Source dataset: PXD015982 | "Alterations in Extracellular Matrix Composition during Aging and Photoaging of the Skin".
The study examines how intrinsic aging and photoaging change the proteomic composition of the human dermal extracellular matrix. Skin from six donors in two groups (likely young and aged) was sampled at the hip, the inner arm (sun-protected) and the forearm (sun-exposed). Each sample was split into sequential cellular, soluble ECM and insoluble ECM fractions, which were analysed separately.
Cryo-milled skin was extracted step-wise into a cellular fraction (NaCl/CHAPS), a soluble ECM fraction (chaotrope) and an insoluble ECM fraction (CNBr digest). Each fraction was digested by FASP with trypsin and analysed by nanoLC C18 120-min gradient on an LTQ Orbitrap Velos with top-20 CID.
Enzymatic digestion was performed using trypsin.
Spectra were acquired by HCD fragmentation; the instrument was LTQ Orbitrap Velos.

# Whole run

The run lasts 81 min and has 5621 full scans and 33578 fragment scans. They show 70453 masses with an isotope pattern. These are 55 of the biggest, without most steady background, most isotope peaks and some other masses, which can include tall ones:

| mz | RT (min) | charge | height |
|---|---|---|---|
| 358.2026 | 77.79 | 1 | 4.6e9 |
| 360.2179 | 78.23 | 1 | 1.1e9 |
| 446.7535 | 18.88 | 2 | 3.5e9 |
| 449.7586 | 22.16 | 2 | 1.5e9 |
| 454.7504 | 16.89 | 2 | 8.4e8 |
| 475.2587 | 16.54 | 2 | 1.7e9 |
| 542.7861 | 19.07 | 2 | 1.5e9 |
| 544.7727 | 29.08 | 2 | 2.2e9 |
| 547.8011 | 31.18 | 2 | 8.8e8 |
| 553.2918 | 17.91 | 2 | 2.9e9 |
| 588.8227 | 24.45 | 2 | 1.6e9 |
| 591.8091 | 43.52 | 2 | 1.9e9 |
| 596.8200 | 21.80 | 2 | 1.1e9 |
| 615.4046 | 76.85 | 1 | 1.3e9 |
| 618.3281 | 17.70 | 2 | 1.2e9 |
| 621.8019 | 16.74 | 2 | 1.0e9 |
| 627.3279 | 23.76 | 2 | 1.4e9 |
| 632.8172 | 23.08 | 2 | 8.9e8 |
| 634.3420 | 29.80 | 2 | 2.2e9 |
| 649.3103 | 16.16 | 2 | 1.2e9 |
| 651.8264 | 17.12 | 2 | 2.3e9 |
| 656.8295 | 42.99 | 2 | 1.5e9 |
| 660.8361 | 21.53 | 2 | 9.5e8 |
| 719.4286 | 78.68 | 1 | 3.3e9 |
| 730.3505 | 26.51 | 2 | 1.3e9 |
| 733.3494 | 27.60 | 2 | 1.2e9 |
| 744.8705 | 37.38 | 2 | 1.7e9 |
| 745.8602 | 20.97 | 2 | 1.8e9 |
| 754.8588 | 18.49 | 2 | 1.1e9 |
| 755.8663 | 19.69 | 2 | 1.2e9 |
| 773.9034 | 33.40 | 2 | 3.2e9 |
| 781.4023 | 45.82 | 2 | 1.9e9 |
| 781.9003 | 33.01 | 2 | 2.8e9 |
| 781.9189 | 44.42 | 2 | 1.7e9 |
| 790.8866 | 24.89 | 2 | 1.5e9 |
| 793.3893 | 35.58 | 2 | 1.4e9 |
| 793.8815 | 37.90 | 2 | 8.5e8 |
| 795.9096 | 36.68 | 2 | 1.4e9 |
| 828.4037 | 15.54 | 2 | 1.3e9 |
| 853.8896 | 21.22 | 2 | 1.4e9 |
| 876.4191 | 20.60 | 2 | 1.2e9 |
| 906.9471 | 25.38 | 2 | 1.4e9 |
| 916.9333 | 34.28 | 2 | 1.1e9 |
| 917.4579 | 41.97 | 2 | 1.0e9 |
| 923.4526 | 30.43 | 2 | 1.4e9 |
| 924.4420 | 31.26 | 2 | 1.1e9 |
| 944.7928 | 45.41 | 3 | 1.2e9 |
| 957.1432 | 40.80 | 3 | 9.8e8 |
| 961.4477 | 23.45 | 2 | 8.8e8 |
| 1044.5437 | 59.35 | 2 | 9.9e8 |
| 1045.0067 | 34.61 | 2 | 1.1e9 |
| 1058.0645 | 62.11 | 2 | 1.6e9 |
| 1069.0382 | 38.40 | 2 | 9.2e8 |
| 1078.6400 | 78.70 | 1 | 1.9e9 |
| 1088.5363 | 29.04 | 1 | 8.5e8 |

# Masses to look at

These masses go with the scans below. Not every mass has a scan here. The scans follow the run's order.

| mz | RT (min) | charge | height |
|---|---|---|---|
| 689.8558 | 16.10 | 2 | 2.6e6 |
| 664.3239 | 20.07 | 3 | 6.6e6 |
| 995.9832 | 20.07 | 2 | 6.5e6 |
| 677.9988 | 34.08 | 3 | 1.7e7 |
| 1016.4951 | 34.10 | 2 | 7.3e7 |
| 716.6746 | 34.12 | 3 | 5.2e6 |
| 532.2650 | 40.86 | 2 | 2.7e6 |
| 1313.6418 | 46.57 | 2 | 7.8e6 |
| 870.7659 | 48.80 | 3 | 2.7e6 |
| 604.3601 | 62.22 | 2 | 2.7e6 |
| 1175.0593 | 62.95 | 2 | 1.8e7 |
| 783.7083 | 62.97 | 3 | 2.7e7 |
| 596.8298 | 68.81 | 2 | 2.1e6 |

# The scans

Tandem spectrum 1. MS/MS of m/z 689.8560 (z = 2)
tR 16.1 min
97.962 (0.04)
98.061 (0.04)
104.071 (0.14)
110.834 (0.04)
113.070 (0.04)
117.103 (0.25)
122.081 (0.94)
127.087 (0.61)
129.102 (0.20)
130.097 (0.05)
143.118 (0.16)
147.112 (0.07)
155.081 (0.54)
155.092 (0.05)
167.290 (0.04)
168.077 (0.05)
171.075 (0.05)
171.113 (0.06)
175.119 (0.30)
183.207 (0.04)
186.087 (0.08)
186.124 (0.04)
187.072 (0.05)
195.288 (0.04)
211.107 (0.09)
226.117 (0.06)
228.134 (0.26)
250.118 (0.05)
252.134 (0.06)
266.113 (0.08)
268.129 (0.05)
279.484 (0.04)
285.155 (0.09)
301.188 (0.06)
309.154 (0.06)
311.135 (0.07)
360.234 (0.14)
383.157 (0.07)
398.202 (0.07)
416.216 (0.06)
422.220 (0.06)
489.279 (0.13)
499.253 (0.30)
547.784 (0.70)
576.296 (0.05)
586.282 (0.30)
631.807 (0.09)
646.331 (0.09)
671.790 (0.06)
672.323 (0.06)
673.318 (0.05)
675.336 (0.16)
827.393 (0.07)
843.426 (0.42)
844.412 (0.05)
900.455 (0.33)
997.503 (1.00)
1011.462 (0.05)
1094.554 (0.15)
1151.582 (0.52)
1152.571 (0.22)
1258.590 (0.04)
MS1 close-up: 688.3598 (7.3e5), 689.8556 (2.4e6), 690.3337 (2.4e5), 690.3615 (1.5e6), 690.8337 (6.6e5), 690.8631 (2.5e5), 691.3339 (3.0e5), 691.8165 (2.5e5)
Peaks accounted for: 175.12 y1 +R; 360.23 y3 +GK; 489.28 y4 +E; 675.34 y6 +GE; 843.43 y8 +PA; 422.22 y8++; 900.46 y9 +G; 997.50 y10 +P; 499.25 y10++; 1094.55 y11 +P; 547.78 y11++; 1151.58 y12 +G; 576.30 y12++; 228.13 b2 +VQ; 285.16 b3 +G; 631.81 y13-NH3++; 211.11 b2-NH3; 268.13 b3-NH3; 127.09 GP-CO internal; 155.08 GP internal; 186.09 QG internal; 186.12 GK internal; 187.07 GE internal; 226.12 GPA internal; 252.13 GPP internal; 309.15 GPPG internal
Peptide: VQGPPGPAGEEGKR
Probability: 0.99

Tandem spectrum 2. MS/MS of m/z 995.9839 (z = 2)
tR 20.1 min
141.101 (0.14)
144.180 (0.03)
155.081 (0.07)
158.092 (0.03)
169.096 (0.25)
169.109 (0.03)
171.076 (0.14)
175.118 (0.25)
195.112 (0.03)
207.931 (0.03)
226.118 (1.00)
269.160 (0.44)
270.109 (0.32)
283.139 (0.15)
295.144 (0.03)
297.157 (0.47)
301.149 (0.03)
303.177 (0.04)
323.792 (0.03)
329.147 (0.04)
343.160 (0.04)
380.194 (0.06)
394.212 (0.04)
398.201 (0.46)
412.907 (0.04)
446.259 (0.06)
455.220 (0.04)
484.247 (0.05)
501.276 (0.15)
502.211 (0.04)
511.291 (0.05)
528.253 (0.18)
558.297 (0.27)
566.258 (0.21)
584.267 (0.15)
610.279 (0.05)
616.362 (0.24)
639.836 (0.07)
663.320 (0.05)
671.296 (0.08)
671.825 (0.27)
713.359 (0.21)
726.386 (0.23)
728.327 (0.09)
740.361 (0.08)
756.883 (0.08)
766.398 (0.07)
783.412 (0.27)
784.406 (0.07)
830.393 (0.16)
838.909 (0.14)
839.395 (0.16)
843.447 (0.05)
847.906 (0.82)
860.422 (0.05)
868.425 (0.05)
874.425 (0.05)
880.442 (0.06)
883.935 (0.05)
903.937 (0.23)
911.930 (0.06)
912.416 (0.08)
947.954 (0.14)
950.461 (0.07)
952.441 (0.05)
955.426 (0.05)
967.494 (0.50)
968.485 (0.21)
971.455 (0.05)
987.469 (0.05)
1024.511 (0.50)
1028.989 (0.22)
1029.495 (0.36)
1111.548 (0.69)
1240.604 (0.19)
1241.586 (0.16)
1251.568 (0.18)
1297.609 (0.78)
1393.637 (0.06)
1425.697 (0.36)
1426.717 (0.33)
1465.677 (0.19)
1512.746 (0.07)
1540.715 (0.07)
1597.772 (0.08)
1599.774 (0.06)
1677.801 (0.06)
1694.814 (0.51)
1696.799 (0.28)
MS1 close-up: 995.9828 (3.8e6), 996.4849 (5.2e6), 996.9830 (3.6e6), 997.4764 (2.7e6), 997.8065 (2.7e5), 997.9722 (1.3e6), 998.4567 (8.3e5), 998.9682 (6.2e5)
Peaks accounted for: 175.12 y1 +R; 303.18 y3 +GA; 501.28 y5 +PT; 558.30 y6 +G; 726.39 y8 +PA; 783.41 y9 +G; 967.49 y11 +PS; 484.25 y11++; 1024.51 y12 +G; 1111.55 y13 +S; 1240.60 y14 +E; 1297.61 y15 +G; 1425.70 y16 +K; 713.36 y16++; 1540.72 y17 +D; 1597.77 y18 +G; 1694.81 y19 +P; 847.91 y19++; 911.93 y21++ +GA; 169.10 b2 +PA; 226.12 b3 +G; 297.16 b4 +A; 394.21 b5 +P; 566.26 b7 +GD; 158.09 y1-NH3; 766.40 y9-NH3; 950.46 y11-NH3; 1677.80 y19-NH3; 838.91 y19-H2O++; 839.40 y19-NH3++; 874.43 y20-H2O++; 141.10 a2; 269.16 a4; 987.47 precursor-NH3++; 155.08 PG internal; 270.11 PGD internal; 283.14 GAPG internal; 301.15 GDK internal; 329.15 SGPS internal; 398.20 PGDK internal; 455.22 PGDKG internal; 584.27 PGDKGE internal
Peptide: PAGAPGDKGESGPSGPAGPTGAR
Probability: 0.99

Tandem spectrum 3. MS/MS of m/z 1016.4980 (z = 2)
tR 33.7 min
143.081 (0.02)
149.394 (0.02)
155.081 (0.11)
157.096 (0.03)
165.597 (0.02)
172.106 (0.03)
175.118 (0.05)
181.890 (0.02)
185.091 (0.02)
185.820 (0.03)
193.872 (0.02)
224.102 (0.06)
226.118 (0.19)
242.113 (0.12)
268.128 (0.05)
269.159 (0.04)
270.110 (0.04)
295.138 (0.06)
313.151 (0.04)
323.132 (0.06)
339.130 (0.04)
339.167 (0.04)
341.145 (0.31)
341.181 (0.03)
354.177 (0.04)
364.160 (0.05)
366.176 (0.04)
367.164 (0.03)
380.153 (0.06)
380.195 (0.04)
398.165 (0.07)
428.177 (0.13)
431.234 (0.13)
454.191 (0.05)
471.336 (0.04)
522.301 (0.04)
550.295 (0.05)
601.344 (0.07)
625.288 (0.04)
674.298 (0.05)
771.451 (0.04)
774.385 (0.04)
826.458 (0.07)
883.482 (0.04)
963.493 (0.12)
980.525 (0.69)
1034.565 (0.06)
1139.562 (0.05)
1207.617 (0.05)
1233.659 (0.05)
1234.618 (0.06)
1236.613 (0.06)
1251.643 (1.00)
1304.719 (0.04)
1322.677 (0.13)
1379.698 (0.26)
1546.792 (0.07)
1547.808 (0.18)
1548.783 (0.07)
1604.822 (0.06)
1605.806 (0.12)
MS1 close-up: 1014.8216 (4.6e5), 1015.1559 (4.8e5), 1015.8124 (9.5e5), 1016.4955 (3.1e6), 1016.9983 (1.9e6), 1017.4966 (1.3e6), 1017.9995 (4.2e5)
Peaks accounted for: 175.12 y1 +R; 1251.64 y13; 1322.68 y14 +A; 1379.70 y15 +G; 1547.81 y17 +PA; 1604.82 y18 +G; 185.09 b2 +SP; 242.11 b3 +G; 313.15 b4 +A; 428.18 b5 +D; 1234.62 y13-NH3; 224.10 b3-H2O; 295.14 b4-H2O; 157.10 a2; 226.12 PGA internal; 270.11 DGP internal; 341.15 PGAD internal; 398.17 PGADG internal; 550.30 PGPQGI internal
Peptide: SPGADGPAGAPGTPGPQGISGQR
Probability: 0.90

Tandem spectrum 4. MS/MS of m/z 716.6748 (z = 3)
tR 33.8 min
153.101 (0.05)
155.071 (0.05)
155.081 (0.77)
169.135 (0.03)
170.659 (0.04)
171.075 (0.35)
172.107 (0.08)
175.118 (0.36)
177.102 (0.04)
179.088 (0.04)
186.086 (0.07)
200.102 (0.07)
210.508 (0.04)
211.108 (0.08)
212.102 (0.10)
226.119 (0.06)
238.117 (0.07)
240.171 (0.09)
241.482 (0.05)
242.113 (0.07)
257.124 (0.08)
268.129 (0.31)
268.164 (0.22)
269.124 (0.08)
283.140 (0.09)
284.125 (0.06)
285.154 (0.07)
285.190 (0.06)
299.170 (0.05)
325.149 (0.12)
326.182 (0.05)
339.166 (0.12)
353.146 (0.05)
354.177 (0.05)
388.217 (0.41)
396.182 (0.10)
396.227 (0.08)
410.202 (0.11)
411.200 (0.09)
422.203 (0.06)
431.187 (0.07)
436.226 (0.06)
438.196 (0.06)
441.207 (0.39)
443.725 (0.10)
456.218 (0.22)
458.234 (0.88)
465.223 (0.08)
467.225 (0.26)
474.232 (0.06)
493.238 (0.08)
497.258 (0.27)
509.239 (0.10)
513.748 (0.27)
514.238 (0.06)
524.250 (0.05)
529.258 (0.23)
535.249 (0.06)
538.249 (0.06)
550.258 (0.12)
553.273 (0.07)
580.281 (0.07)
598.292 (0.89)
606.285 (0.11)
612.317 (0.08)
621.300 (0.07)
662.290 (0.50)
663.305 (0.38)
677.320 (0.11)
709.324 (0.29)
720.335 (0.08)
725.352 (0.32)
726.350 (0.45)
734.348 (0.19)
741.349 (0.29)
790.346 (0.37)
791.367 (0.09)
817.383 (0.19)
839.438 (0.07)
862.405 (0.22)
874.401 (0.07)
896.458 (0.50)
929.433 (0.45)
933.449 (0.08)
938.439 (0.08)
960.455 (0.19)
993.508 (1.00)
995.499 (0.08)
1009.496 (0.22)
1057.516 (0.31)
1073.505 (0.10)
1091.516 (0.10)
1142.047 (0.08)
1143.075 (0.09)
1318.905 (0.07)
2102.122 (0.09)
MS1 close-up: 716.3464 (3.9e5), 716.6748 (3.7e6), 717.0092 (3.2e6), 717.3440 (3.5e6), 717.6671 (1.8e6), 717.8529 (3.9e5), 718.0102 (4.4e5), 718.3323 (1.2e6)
Peaks accounted for: 175.12 y1 +R; 458.23 y4 +PGE; 662.29 y6 +GM[Oxidation]; 790.35 y7 +Q; 960.46 y9 +GL; 1057.52 y10 +P; 529.26 y10++; 200.10 b3 +GAA; 257.12 b4 +G; 354.18 b5 +P; 467.23 b6 +P[Oxidation]; 524.25 b7 +G; 621.30 b8 +P; 734.35 b9 +P[Oxidation]; 791.37 b10 +G; 862.41 b11 +A; 933.45 b12 +A; 1091.52 b14 +GT; 441.21 y4-NH3; 598.29 y6-CH4SO; 726.35 y7-CH4SO; 839.44 y8-CH4SO; 896.46 y9-CH4SO; 993.51 y10-CH4SO; 497.26 y10-CH4SO++; 1073.51 b14-H2O; 172.11 a3; 326.18 a5; 226.12 AGP internal; 242.11 P[Oxidation]GA internal; 268.13 GPP[Oxidation] internal; 268.16 PGL internal; 284.13 PGE internal; 299.17 GLQ internal; 325.15 GPP[Oxidation]G internal; 339.17 AGPP[Oxidation] internal; 396.23 PGLQ internal; 410.20 PP[Oxidation]GAA internal; 438.20 P[Oxidation]GPP[Oxidation]G internal; 535.25 PP[Oxidation]GPP[Oxidation]G internal
Peptide: GAAGPP[Oxidation]GPP[Oxidation]GAAGTPGLQGM[Oxidation]PGER
Probability: 0.50
Not ruled out: GAAGPP[Oxidation]GPP[Oxidation]GAAGTPGLQGMP[Oxidation]GER (0.30); other (0.20)
Positional isomers that this scan does not fully resolve.

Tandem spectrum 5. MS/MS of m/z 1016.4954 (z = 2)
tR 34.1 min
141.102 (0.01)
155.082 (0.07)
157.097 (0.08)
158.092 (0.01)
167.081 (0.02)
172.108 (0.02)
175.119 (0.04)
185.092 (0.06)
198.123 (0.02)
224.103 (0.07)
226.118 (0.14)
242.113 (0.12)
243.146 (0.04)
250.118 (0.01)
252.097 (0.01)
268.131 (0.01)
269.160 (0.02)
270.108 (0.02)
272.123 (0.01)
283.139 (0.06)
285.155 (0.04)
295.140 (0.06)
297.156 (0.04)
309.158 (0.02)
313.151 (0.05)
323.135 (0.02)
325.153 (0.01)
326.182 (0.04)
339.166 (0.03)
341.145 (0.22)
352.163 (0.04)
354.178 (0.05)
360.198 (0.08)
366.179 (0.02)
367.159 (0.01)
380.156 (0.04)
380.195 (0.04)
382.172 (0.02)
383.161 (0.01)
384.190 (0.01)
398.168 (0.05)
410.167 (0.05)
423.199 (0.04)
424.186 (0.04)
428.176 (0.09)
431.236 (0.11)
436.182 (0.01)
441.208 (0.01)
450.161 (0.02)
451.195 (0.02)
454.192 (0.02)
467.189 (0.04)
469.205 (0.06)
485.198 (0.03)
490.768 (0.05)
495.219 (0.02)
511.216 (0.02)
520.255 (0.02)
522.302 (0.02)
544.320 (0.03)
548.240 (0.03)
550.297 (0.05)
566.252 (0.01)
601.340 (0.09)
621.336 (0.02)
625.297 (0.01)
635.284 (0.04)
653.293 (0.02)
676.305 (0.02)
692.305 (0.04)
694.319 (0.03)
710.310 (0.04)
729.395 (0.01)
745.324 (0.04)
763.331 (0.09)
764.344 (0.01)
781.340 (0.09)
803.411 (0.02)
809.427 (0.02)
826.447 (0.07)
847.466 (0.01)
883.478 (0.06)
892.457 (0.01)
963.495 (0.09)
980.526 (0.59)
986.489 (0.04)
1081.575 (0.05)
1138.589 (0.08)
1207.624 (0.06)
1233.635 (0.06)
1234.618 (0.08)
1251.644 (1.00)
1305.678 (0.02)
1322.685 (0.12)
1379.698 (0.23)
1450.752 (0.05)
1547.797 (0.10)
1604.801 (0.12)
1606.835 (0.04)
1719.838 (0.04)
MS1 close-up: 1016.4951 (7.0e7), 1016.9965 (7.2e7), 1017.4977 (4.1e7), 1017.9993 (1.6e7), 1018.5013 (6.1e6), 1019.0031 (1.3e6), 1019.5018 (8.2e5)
Same precursor as scan 3 and at about the same time. Shared peaks include scan 3's b4, b5, y1, y13, y14, y15, y17 and y18.
Peaks accounted for: 175.12 y1 +R; 360.20 y3 +GQ; 1251.64 y13; 1322.69 y14 +A; 1379.70 y15 +G; 1450.75 y16 +A; 1547.80 y17 +P; 1604.80 y18 +G; 1719.84 y19 +D; 185.09 b2 +SP; 242.11 b3 +G; 313.15 b4 +A; 428.18 b5 +D; 485.20 b6 +G; 653.29 b8 +PA; 710.31 b9 +G; 781.34 b10 +A; 158.09 y1-NH3; 1233.64 y13-H2O; 1234.62 y13-NH3; 167.08 b2-H2O; 224.10 b3-H2O; 295.14 b4-H2O; 410.17 b5-H2O; 467.19 b6-H2O; 635.28 b8-H2O; 692.31 b9-H2O; 763.33 b10-H2O; 157.10 a2; 285.16 a4; 625.30 a8; 155.08 PG internal; 198.12 PQ-CO internal; 226.12 PQ internal; 270.11 DGP internal; 283.14 GPQ internal; 297.16 PAGA internal; 341.15 PGAD internal; 380.20 PGPQ internal; 398.17 PGADG internal; 495.22 PGADGP internal; 550.30 PGPQGI internal
Peptide: SPGADGPAGAPGTPGPQGISGQR
Probability: 0.99

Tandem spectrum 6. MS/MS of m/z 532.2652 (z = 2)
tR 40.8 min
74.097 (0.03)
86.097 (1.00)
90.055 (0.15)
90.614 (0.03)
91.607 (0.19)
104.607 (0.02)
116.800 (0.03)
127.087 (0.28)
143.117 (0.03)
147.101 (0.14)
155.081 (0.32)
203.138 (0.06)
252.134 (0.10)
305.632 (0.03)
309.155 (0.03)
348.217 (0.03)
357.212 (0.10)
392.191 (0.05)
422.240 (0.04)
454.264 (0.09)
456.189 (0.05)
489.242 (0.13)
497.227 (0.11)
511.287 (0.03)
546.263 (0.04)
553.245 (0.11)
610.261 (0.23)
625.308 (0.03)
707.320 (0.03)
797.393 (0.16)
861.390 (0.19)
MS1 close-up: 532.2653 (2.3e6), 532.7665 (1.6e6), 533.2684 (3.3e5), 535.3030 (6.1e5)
Peaks accounted for: 90.06 y1 +A; 203.14 y2 +L; 357.21 y4 +PG; 454.26 y5 +P; 511.29 y6 +G; 155.08 b2 +GP; 252.13 b3 +P; 309.16 b4 +G; 553.25 b6 +PM[Oxidation]; 610.26 b7 +G; 707.32 b8 +P; 861.39 b10 +PG; 489.24 b6-CH4SO; 546.26 b7-CH4SO; 797.39 b10-CH4SO; 127.09 a2; 456.19 PGPM[Oxidation]G internal; 86.10 Imm-L/I
Peptide: GPPGPM[Oxidation]GPPGLA
Probability: 0.40
Not ruled out: GPPGPM[Oxidation]GPPGIA (0.40); GPPGP[Oxidation]MGPPGLA (0.20)

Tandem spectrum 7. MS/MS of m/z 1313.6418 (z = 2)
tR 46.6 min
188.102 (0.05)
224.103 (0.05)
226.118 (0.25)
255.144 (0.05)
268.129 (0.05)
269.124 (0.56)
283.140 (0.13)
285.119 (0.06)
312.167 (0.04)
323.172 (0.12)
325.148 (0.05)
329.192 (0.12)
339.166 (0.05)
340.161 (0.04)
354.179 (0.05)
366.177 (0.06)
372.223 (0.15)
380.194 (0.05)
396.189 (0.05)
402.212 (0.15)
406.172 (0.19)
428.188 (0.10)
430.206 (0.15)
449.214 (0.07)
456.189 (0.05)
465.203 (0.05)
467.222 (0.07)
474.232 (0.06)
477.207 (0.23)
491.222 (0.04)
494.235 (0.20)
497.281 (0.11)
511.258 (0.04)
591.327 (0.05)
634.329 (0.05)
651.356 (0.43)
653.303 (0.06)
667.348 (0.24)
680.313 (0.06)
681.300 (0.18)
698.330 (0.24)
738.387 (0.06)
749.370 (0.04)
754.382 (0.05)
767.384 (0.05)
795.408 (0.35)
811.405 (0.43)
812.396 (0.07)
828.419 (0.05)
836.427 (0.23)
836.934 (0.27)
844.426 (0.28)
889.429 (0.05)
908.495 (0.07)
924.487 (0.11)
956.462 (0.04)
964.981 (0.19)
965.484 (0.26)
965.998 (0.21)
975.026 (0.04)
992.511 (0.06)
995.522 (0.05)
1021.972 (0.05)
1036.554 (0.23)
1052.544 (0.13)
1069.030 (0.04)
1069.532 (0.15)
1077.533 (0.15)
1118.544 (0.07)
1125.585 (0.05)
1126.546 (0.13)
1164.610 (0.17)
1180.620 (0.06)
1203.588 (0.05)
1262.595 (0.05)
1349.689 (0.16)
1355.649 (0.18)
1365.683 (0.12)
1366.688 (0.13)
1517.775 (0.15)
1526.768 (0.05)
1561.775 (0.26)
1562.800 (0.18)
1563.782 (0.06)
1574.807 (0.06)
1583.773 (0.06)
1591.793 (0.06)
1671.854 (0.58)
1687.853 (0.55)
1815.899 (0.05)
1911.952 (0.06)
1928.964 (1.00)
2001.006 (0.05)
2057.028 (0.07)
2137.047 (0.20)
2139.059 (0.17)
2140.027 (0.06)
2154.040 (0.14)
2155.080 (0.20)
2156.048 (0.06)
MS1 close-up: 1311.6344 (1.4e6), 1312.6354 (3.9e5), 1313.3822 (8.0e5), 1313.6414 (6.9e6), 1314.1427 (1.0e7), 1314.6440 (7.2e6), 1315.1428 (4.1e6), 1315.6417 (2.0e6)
Peaks accounted for: 329.19 y3 +GPR; 497.28 y5 +PA; 651.36 y7 +PG; 738.39 y8 +S; 795.41 y9 +G; 908.50 y10 +I; 1036.55 y12 +GA; 1164.61 y13 +Q; 1349.69 y15 +GQ; 1517.78 y17 +PA; 1574.81 y18 +G; 1671.85 y19 +P; 836.43 y19++; 1815.90 y21 +GS; 1928.96 y22 +P[Oxidation]; 964.98 y22++; 2057.03 y24 +GA; 2154.04 y25 +P; 1077.53 y25++; 698.33 b8; 255.14 y2-NH3; 312.17 y3-NH3; 634.33 y7-NH3; 1911.95 y22-NH3; 956.46 y22-NH3++; 2137.05 y25-NH3; 1069.03 y25-NH3++; 456.19 b5-NH3; 680.31 b8-H2O; 681.30 b8-NH3; 226.12 PGA internal; 269.12 PGN internal; 283.14 GPAG internal; 323.17 PGPA internal; 339.17 PGAP[Oxidation] internal; 340.16 NPGA internal; 354.18 PAGQ internal; 366.18 PGNP internal; 380.19 PGPAG internal; 396.19 PGAP[Oxidation]G internal; 494.24 PGNPGA internal; 836.93 y19++ M+1; 965.48 y22++ M+1
Peptide: GFPGNPGAP[Oxidation]GSPGPAGQQGAIGSPGPAGPR
Probability: 0.60
Not ruled out: GFPGNPGAPGSP[Oxidation]GPAGQQGAIGSPGPAGPR (0.10); other (0.30)
Positional isomers that this scan does not fully resolve.

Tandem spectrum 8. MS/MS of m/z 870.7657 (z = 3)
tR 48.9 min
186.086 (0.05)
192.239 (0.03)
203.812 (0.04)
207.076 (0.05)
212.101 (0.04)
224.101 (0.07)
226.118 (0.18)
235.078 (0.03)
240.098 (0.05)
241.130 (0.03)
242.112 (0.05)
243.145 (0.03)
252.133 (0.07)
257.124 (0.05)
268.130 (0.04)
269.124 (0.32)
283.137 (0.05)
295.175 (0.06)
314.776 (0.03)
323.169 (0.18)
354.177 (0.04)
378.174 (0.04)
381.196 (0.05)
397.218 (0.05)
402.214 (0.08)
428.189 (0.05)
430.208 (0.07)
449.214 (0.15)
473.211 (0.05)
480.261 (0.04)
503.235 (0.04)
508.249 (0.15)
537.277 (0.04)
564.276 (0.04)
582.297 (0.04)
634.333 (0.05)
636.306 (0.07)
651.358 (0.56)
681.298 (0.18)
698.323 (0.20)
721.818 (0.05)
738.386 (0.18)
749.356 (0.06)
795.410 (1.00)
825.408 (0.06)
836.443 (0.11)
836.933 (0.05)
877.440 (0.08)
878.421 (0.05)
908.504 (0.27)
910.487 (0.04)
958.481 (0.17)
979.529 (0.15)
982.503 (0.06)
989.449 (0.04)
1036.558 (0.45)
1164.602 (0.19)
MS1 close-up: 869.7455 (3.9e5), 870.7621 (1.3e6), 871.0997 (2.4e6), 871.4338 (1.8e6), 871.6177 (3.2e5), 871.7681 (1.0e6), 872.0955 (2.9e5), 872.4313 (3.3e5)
Peaks accounted for: 651.36 y7; 738.39 y8 +S; 795.41 y9 +G; 908.50 y10 +I; 979.53 y11 +A; 1036.56 y12 +G; 1164.60 y13 +Q; 836.44 y19++; 473.21 b5; 698.32 b8 +PGA; 480.26 y5-NH3; 537.28 y6-NH3; 634.33 y7-NH3; 681.30 b8-NH3; 186.09 GQ internal; 212.10 NP internal; 224.10 PGS-H2O internal; 226.12 PGA internal; 242.11 PGS internal; 252.13 PGP internal; 257.12 QQ internal; 269.12 PGN internal; 283.14 GAPG internal; 323.17 PGAP internal; 354.18 PAGQ internal; 508.25 PGPAGQ internal
Peptide: GFPGNPGAPGSPGPAGQQGAIGSPGPAGPR
Probability: 0.90

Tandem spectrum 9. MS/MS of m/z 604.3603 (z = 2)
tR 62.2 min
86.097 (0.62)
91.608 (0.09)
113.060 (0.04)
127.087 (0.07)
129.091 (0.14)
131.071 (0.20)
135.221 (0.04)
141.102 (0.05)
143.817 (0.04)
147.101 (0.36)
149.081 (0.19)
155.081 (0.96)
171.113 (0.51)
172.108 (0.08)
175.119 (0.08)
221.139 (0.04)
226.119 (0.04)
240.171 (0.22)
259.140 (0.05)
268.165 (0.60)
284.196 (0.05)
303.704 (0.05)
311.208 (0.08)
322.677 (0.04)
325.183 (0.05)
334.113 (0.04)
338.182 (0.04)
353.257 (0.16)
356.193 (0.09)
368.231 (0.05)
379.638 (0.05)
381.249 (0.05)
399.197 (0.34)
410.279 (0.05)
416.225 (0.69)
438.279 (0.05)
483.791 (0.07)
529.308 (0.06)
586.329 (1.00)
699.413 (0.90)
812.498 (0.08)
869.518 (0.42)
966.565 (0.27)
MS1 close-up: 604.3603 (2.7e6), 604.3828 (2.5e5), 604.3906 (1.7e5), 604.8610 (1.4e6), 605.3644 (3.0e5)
Peaks accounted for: 175.12 y1 +R; 416.23 y4 +PGS; 529.31 y5 +I; 586.33 y6 +G; 699.41 y7 +I; 812.50 y8 +I; 869.52 y9 +G; 966.57 y10 +P; 483.79 y10++; 171.11 b2 +IG; 399.20 y4-NH3; 127.09 PG-CO internal; 155.08 PG internal; 226.12 GAP internal; 268.17 PGI internal; 284.20 GII internal; 381.25 PGII internal; 86.10 Imm-L/I
Peptide: IGAPGIIGIPGSR
Probability: 0.50
Not ruled out: LGAPGILGLPGSR (0.50)
The sequence fits with Ile and with Leu.

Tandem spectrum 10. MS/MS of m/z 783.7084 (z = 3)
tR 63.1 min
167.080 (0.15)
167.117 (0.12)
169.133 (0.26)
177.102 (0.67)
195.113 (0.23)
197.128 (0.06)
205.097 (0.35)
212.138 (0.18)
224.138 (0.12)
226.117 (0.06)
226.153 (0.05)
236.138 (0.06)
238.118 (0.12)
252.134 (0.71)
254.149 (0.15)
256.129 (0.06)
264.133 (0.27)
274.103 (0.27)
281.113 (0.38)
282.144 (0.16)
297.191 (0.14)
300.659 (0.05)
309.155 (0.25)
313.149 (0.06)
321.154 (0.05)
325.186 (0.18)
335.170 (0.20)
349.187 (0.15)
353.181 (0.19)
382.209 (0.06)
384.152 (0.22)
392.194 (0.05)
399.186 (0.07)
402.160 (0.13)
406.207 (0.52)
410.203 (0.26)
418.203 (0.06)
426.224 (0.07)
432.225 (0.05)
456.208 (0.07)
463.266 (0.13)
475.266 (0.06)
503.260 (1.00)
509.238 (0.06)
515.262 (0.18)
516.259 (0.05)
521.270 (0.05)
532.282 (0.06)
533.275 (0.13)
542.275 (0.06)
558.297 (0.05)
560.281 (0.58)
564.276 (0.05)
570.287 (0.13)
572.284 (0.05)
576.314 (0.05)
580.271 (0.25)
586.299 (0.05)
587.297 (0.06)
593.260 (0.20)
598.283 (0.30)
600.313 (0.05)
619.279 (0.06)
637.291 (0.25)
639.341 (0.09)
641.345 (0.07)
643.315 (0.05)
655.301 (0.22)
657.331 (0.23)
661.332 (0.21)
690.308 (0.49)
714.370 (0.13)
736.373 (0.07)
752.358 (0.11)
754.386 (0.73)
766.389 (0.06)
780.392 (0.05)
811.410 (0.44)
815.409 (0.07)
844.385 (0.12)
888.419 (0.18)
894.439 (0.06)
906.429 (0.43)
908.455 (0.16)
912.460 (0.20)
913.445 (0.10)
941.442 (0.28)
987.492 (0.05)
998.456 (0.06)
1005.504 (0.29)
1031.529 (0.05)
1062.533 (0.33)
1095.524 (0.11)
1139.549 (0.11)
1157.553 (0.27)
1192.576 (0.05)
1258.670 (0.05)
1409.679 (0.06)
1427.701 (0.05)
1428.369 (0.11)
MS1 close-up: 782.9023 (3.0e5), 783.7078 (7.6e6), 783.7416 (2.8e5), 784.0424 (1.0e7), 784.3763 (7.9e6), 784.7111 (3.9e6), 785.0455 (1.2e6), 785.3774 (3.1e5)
Peaks accounted for: 281.11 y2 +FD; 593.26 y6; 690.31 y7 +P; 844.39 y9 +PG; 941.44 y10 +P; 998.46 y11 +G; 1095.52 y12 +P; 1192.58 y13 +P; 274.10 b3 +TGD; 402.16 b5 +AG; 598.28 b7 +PV; 655.30 b8 +G; 752.36 b9 +P; 906.43 b11 +PG; 1157.55 b14 +PPG; 384.15 b5-H2O; 580.27 b7-H2O; 637.29 b8-H2O; 888.42 b11-H2O; 1139.55 b14-H2O; 570.29 a7; 226.12 AGP internal; 238.12 PSA-H2O internal; 252.13 GPP internal; 254.15 GPV internal; 256.13 PSA internal; 264.13 PPS-H2O internal; 282.14 PPS internal; 309.16 GPPG internal; 313.15 PSAG internal; 325.19 AGPV internal; 349.19 PPGP internal; 353.18 PPSA internal; 406.21 PGPPG internal; 410.20 PPSAG internal; 503.26 PPGPPG internal; 533.28 PPGPPS internal
Peptide: TGDAGPVGPPGPPGPPGPPGPPSAGFD
Probability: 0.99

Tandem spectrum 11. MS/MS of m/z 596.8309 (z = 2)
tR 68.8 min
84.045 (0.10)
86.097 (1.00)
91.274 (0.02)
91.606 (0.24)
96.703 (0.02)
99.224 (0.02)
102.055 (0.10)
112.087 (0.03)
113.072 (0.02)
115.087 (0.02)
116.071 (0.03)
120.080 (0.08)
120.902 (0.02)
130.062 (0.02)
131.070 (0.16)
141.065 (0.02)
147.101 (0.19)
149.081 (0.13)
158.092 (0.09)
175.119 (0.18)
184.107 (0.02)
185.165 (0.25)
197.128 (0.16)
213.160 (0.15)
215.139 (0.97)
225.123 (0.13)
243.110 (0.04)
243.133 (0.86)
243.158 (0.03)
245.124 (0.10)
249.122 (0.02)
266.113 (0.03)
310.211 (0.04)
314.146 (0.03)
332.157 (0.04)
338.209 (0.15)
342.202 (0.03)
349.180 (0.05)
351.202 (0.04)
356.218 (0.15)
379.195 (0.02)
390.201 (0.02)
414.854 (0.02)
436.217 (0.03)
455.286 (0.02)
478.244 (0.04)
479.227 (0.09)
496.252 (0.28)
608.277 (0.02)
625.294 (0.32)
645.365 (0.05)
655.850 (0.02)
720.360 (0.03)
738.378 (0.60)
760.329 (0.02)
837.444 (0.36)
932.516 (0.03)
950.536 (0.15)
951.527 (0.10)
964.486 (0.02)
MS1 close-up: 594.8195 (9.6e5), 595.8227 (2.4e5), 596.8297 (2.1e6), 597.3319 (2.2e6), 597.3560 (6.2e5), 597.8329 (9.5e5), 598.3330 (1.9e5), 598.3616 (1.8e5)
Peaks accounted for: 175.12 y1 +R; 349.18 y3 +SS; 496.25 y4 +F; 625.29 y5 +E; 738.38 y6 +I; 837.44 y7 +V; 950.54 y8 +L; 243.13 b2 +EL; 356.22 b3 +L; 455.29 b4 +V; 158.09 y1-NH3; 245.12 y2-NH3; 332.16 y3-NH3; 478.24 y4-H2O; 479.23 y4-NH3; 720.36 y6-H2O; 932.52 y8-H2O; 225.12 b2-H2O; 338.21 b3-H2O; 102.06 a1; 215.14 a2; 185.17 LV-CO internal; 213.16 LV internal; 342.20 VIE internal; 390.20 IEF internal; 84.05 Imm-E-H2O; 86.10 Imm-L/I; 112.09 Imm-R-NH3; 120.08 Imm-F
Peptide: ELLVIEFSSR
Probability: 0.99

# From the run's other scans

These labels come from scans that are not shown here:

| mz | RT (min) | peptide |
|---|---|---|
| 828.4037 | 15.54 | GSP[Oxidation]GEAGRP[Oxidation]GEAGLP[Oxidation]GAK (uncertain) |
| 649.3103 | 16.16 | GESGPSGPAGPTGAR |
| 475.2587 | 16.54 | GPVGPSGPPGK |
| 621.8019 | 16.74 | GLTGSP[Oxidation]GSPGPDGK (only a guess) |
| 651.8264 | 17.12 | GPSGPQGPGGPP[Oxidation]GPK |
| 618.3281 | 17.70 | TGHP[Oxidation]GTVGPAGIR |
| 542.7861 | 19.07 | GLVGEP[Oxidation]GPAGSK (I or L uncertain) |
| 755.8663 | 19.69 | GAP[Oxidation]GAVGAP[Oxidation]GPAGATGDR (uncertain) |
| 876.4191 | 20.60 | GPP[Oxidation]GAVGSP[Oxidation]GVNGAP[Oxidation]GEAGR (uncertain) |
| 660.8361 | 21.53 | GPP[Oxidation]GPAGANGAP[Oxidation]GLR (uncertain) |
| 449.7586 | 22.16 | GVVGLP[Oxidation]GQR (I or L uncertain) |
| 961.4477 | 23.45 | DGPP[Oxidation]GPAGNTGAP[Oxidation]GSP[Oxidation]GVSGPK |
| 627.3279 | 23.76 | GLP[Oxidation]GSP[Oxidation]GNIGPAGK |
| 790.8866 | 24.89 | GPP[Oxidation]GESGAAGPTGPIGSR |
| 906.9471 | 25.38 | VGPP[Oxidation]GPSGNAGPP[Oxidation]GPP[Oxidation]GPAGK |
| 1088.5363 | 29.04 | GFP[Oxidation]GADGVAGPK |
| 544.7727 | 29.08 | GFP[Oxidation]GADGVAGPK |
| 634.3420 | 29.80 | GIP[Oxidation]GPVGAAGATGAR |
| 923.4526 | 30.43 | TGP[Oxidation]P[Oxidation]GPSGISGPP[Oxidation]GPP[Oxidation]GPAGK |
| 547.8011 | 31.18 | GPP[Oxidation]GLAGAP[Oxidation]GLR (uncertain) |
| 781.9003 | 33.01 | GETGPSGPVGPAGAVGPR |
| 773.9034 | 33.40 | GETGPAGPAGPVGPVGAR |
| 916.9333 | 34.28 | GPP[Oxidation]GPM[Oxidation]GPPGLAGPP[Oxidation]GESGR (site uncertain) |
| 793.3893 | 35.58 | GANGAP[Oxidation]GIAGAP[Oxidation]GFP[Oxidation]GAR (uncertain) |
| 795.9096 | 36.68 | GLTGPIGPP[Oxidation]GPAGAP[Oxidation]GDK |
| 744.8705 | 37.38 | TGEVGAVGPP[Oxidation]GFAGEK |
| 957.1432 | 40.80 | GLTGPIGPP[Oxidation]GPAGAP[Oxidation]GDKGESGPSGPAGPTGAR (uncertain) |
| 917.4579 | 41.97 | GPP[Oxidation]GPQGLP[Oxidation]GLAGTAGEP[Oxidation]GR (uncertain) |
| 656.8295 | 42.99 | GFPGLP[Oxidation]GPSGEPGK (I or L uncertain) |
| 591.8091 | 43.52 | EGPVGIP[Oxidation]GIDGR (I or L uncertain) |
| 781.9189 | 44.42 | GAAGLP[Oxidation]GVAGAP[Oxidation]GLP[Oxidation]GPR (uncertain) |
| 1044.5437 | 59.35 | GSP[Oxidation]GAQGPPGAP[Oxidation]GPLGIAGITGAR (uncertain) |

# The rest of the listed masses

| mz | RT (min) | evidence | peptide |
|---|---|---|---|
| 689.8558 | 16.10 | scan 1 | VQGPPGPAGEEGKR |
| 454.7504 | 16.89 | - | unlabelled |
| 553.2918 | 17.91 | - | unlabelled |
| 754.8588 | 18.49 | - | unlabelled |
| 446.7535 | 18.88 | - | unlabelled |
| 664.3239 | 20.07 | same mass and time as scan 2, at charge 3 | PAGAPGDKGESGPSGPAGPTGAR |
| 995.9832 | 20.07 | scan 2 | PAGAPGDKGESGPSGPAGPTGAR |
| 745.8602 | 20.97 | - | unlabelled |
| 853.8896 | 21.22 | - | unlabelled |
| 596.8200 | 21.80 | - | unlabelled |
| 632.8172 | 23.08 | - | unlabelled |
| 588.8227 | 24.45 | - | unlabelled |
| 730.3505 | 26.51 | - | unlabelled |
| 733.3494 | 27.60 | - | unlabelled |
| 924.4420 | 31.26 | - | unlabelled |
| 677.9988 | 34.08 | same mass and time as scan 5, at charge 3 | SPGADGPAGAPGTPGPQGISGQR |
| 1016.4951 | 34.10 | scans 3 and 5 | SPGADGPAGAPGTPGPQGISGQR |
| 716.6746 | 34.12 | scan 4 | GAAGPP[Oxidation]GPP[Oxidation]GAAGTPGLQGM[Oxidation]PGER (uncertain) |
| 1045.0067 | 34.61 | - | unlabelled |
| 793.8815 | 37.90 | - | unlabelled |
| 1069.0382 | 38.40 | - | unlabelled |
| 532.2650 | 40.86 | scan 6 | GPPGPM[Oxidation]GPPGLA (site uncertain) |
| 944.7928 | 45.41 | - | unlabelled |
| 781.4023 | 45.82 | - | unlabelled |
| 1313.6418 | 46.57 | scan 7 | GFPGNPGAP[Oxidation]GSPGPAGQQGAIGSPGPAGPR (uncertain) |
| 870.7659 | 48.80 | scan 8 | GFPGNPGAPGSPGPAGQQGAIGSPGPAGPR |
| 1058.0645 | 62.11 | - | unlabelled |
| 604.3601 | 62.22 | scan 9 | IGAPGIIGIPGSR (I or L uncertain) |
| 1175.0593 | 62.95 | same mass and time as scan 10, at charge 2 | TGDAGPVGPPGPPGPPGPPGPPSAGFD |
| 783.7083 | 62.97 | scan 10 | TGDAGPVGPPGPPGPPGPPGPPSAGFD |
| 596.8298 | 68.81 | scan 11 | ELLVIEFSSR |
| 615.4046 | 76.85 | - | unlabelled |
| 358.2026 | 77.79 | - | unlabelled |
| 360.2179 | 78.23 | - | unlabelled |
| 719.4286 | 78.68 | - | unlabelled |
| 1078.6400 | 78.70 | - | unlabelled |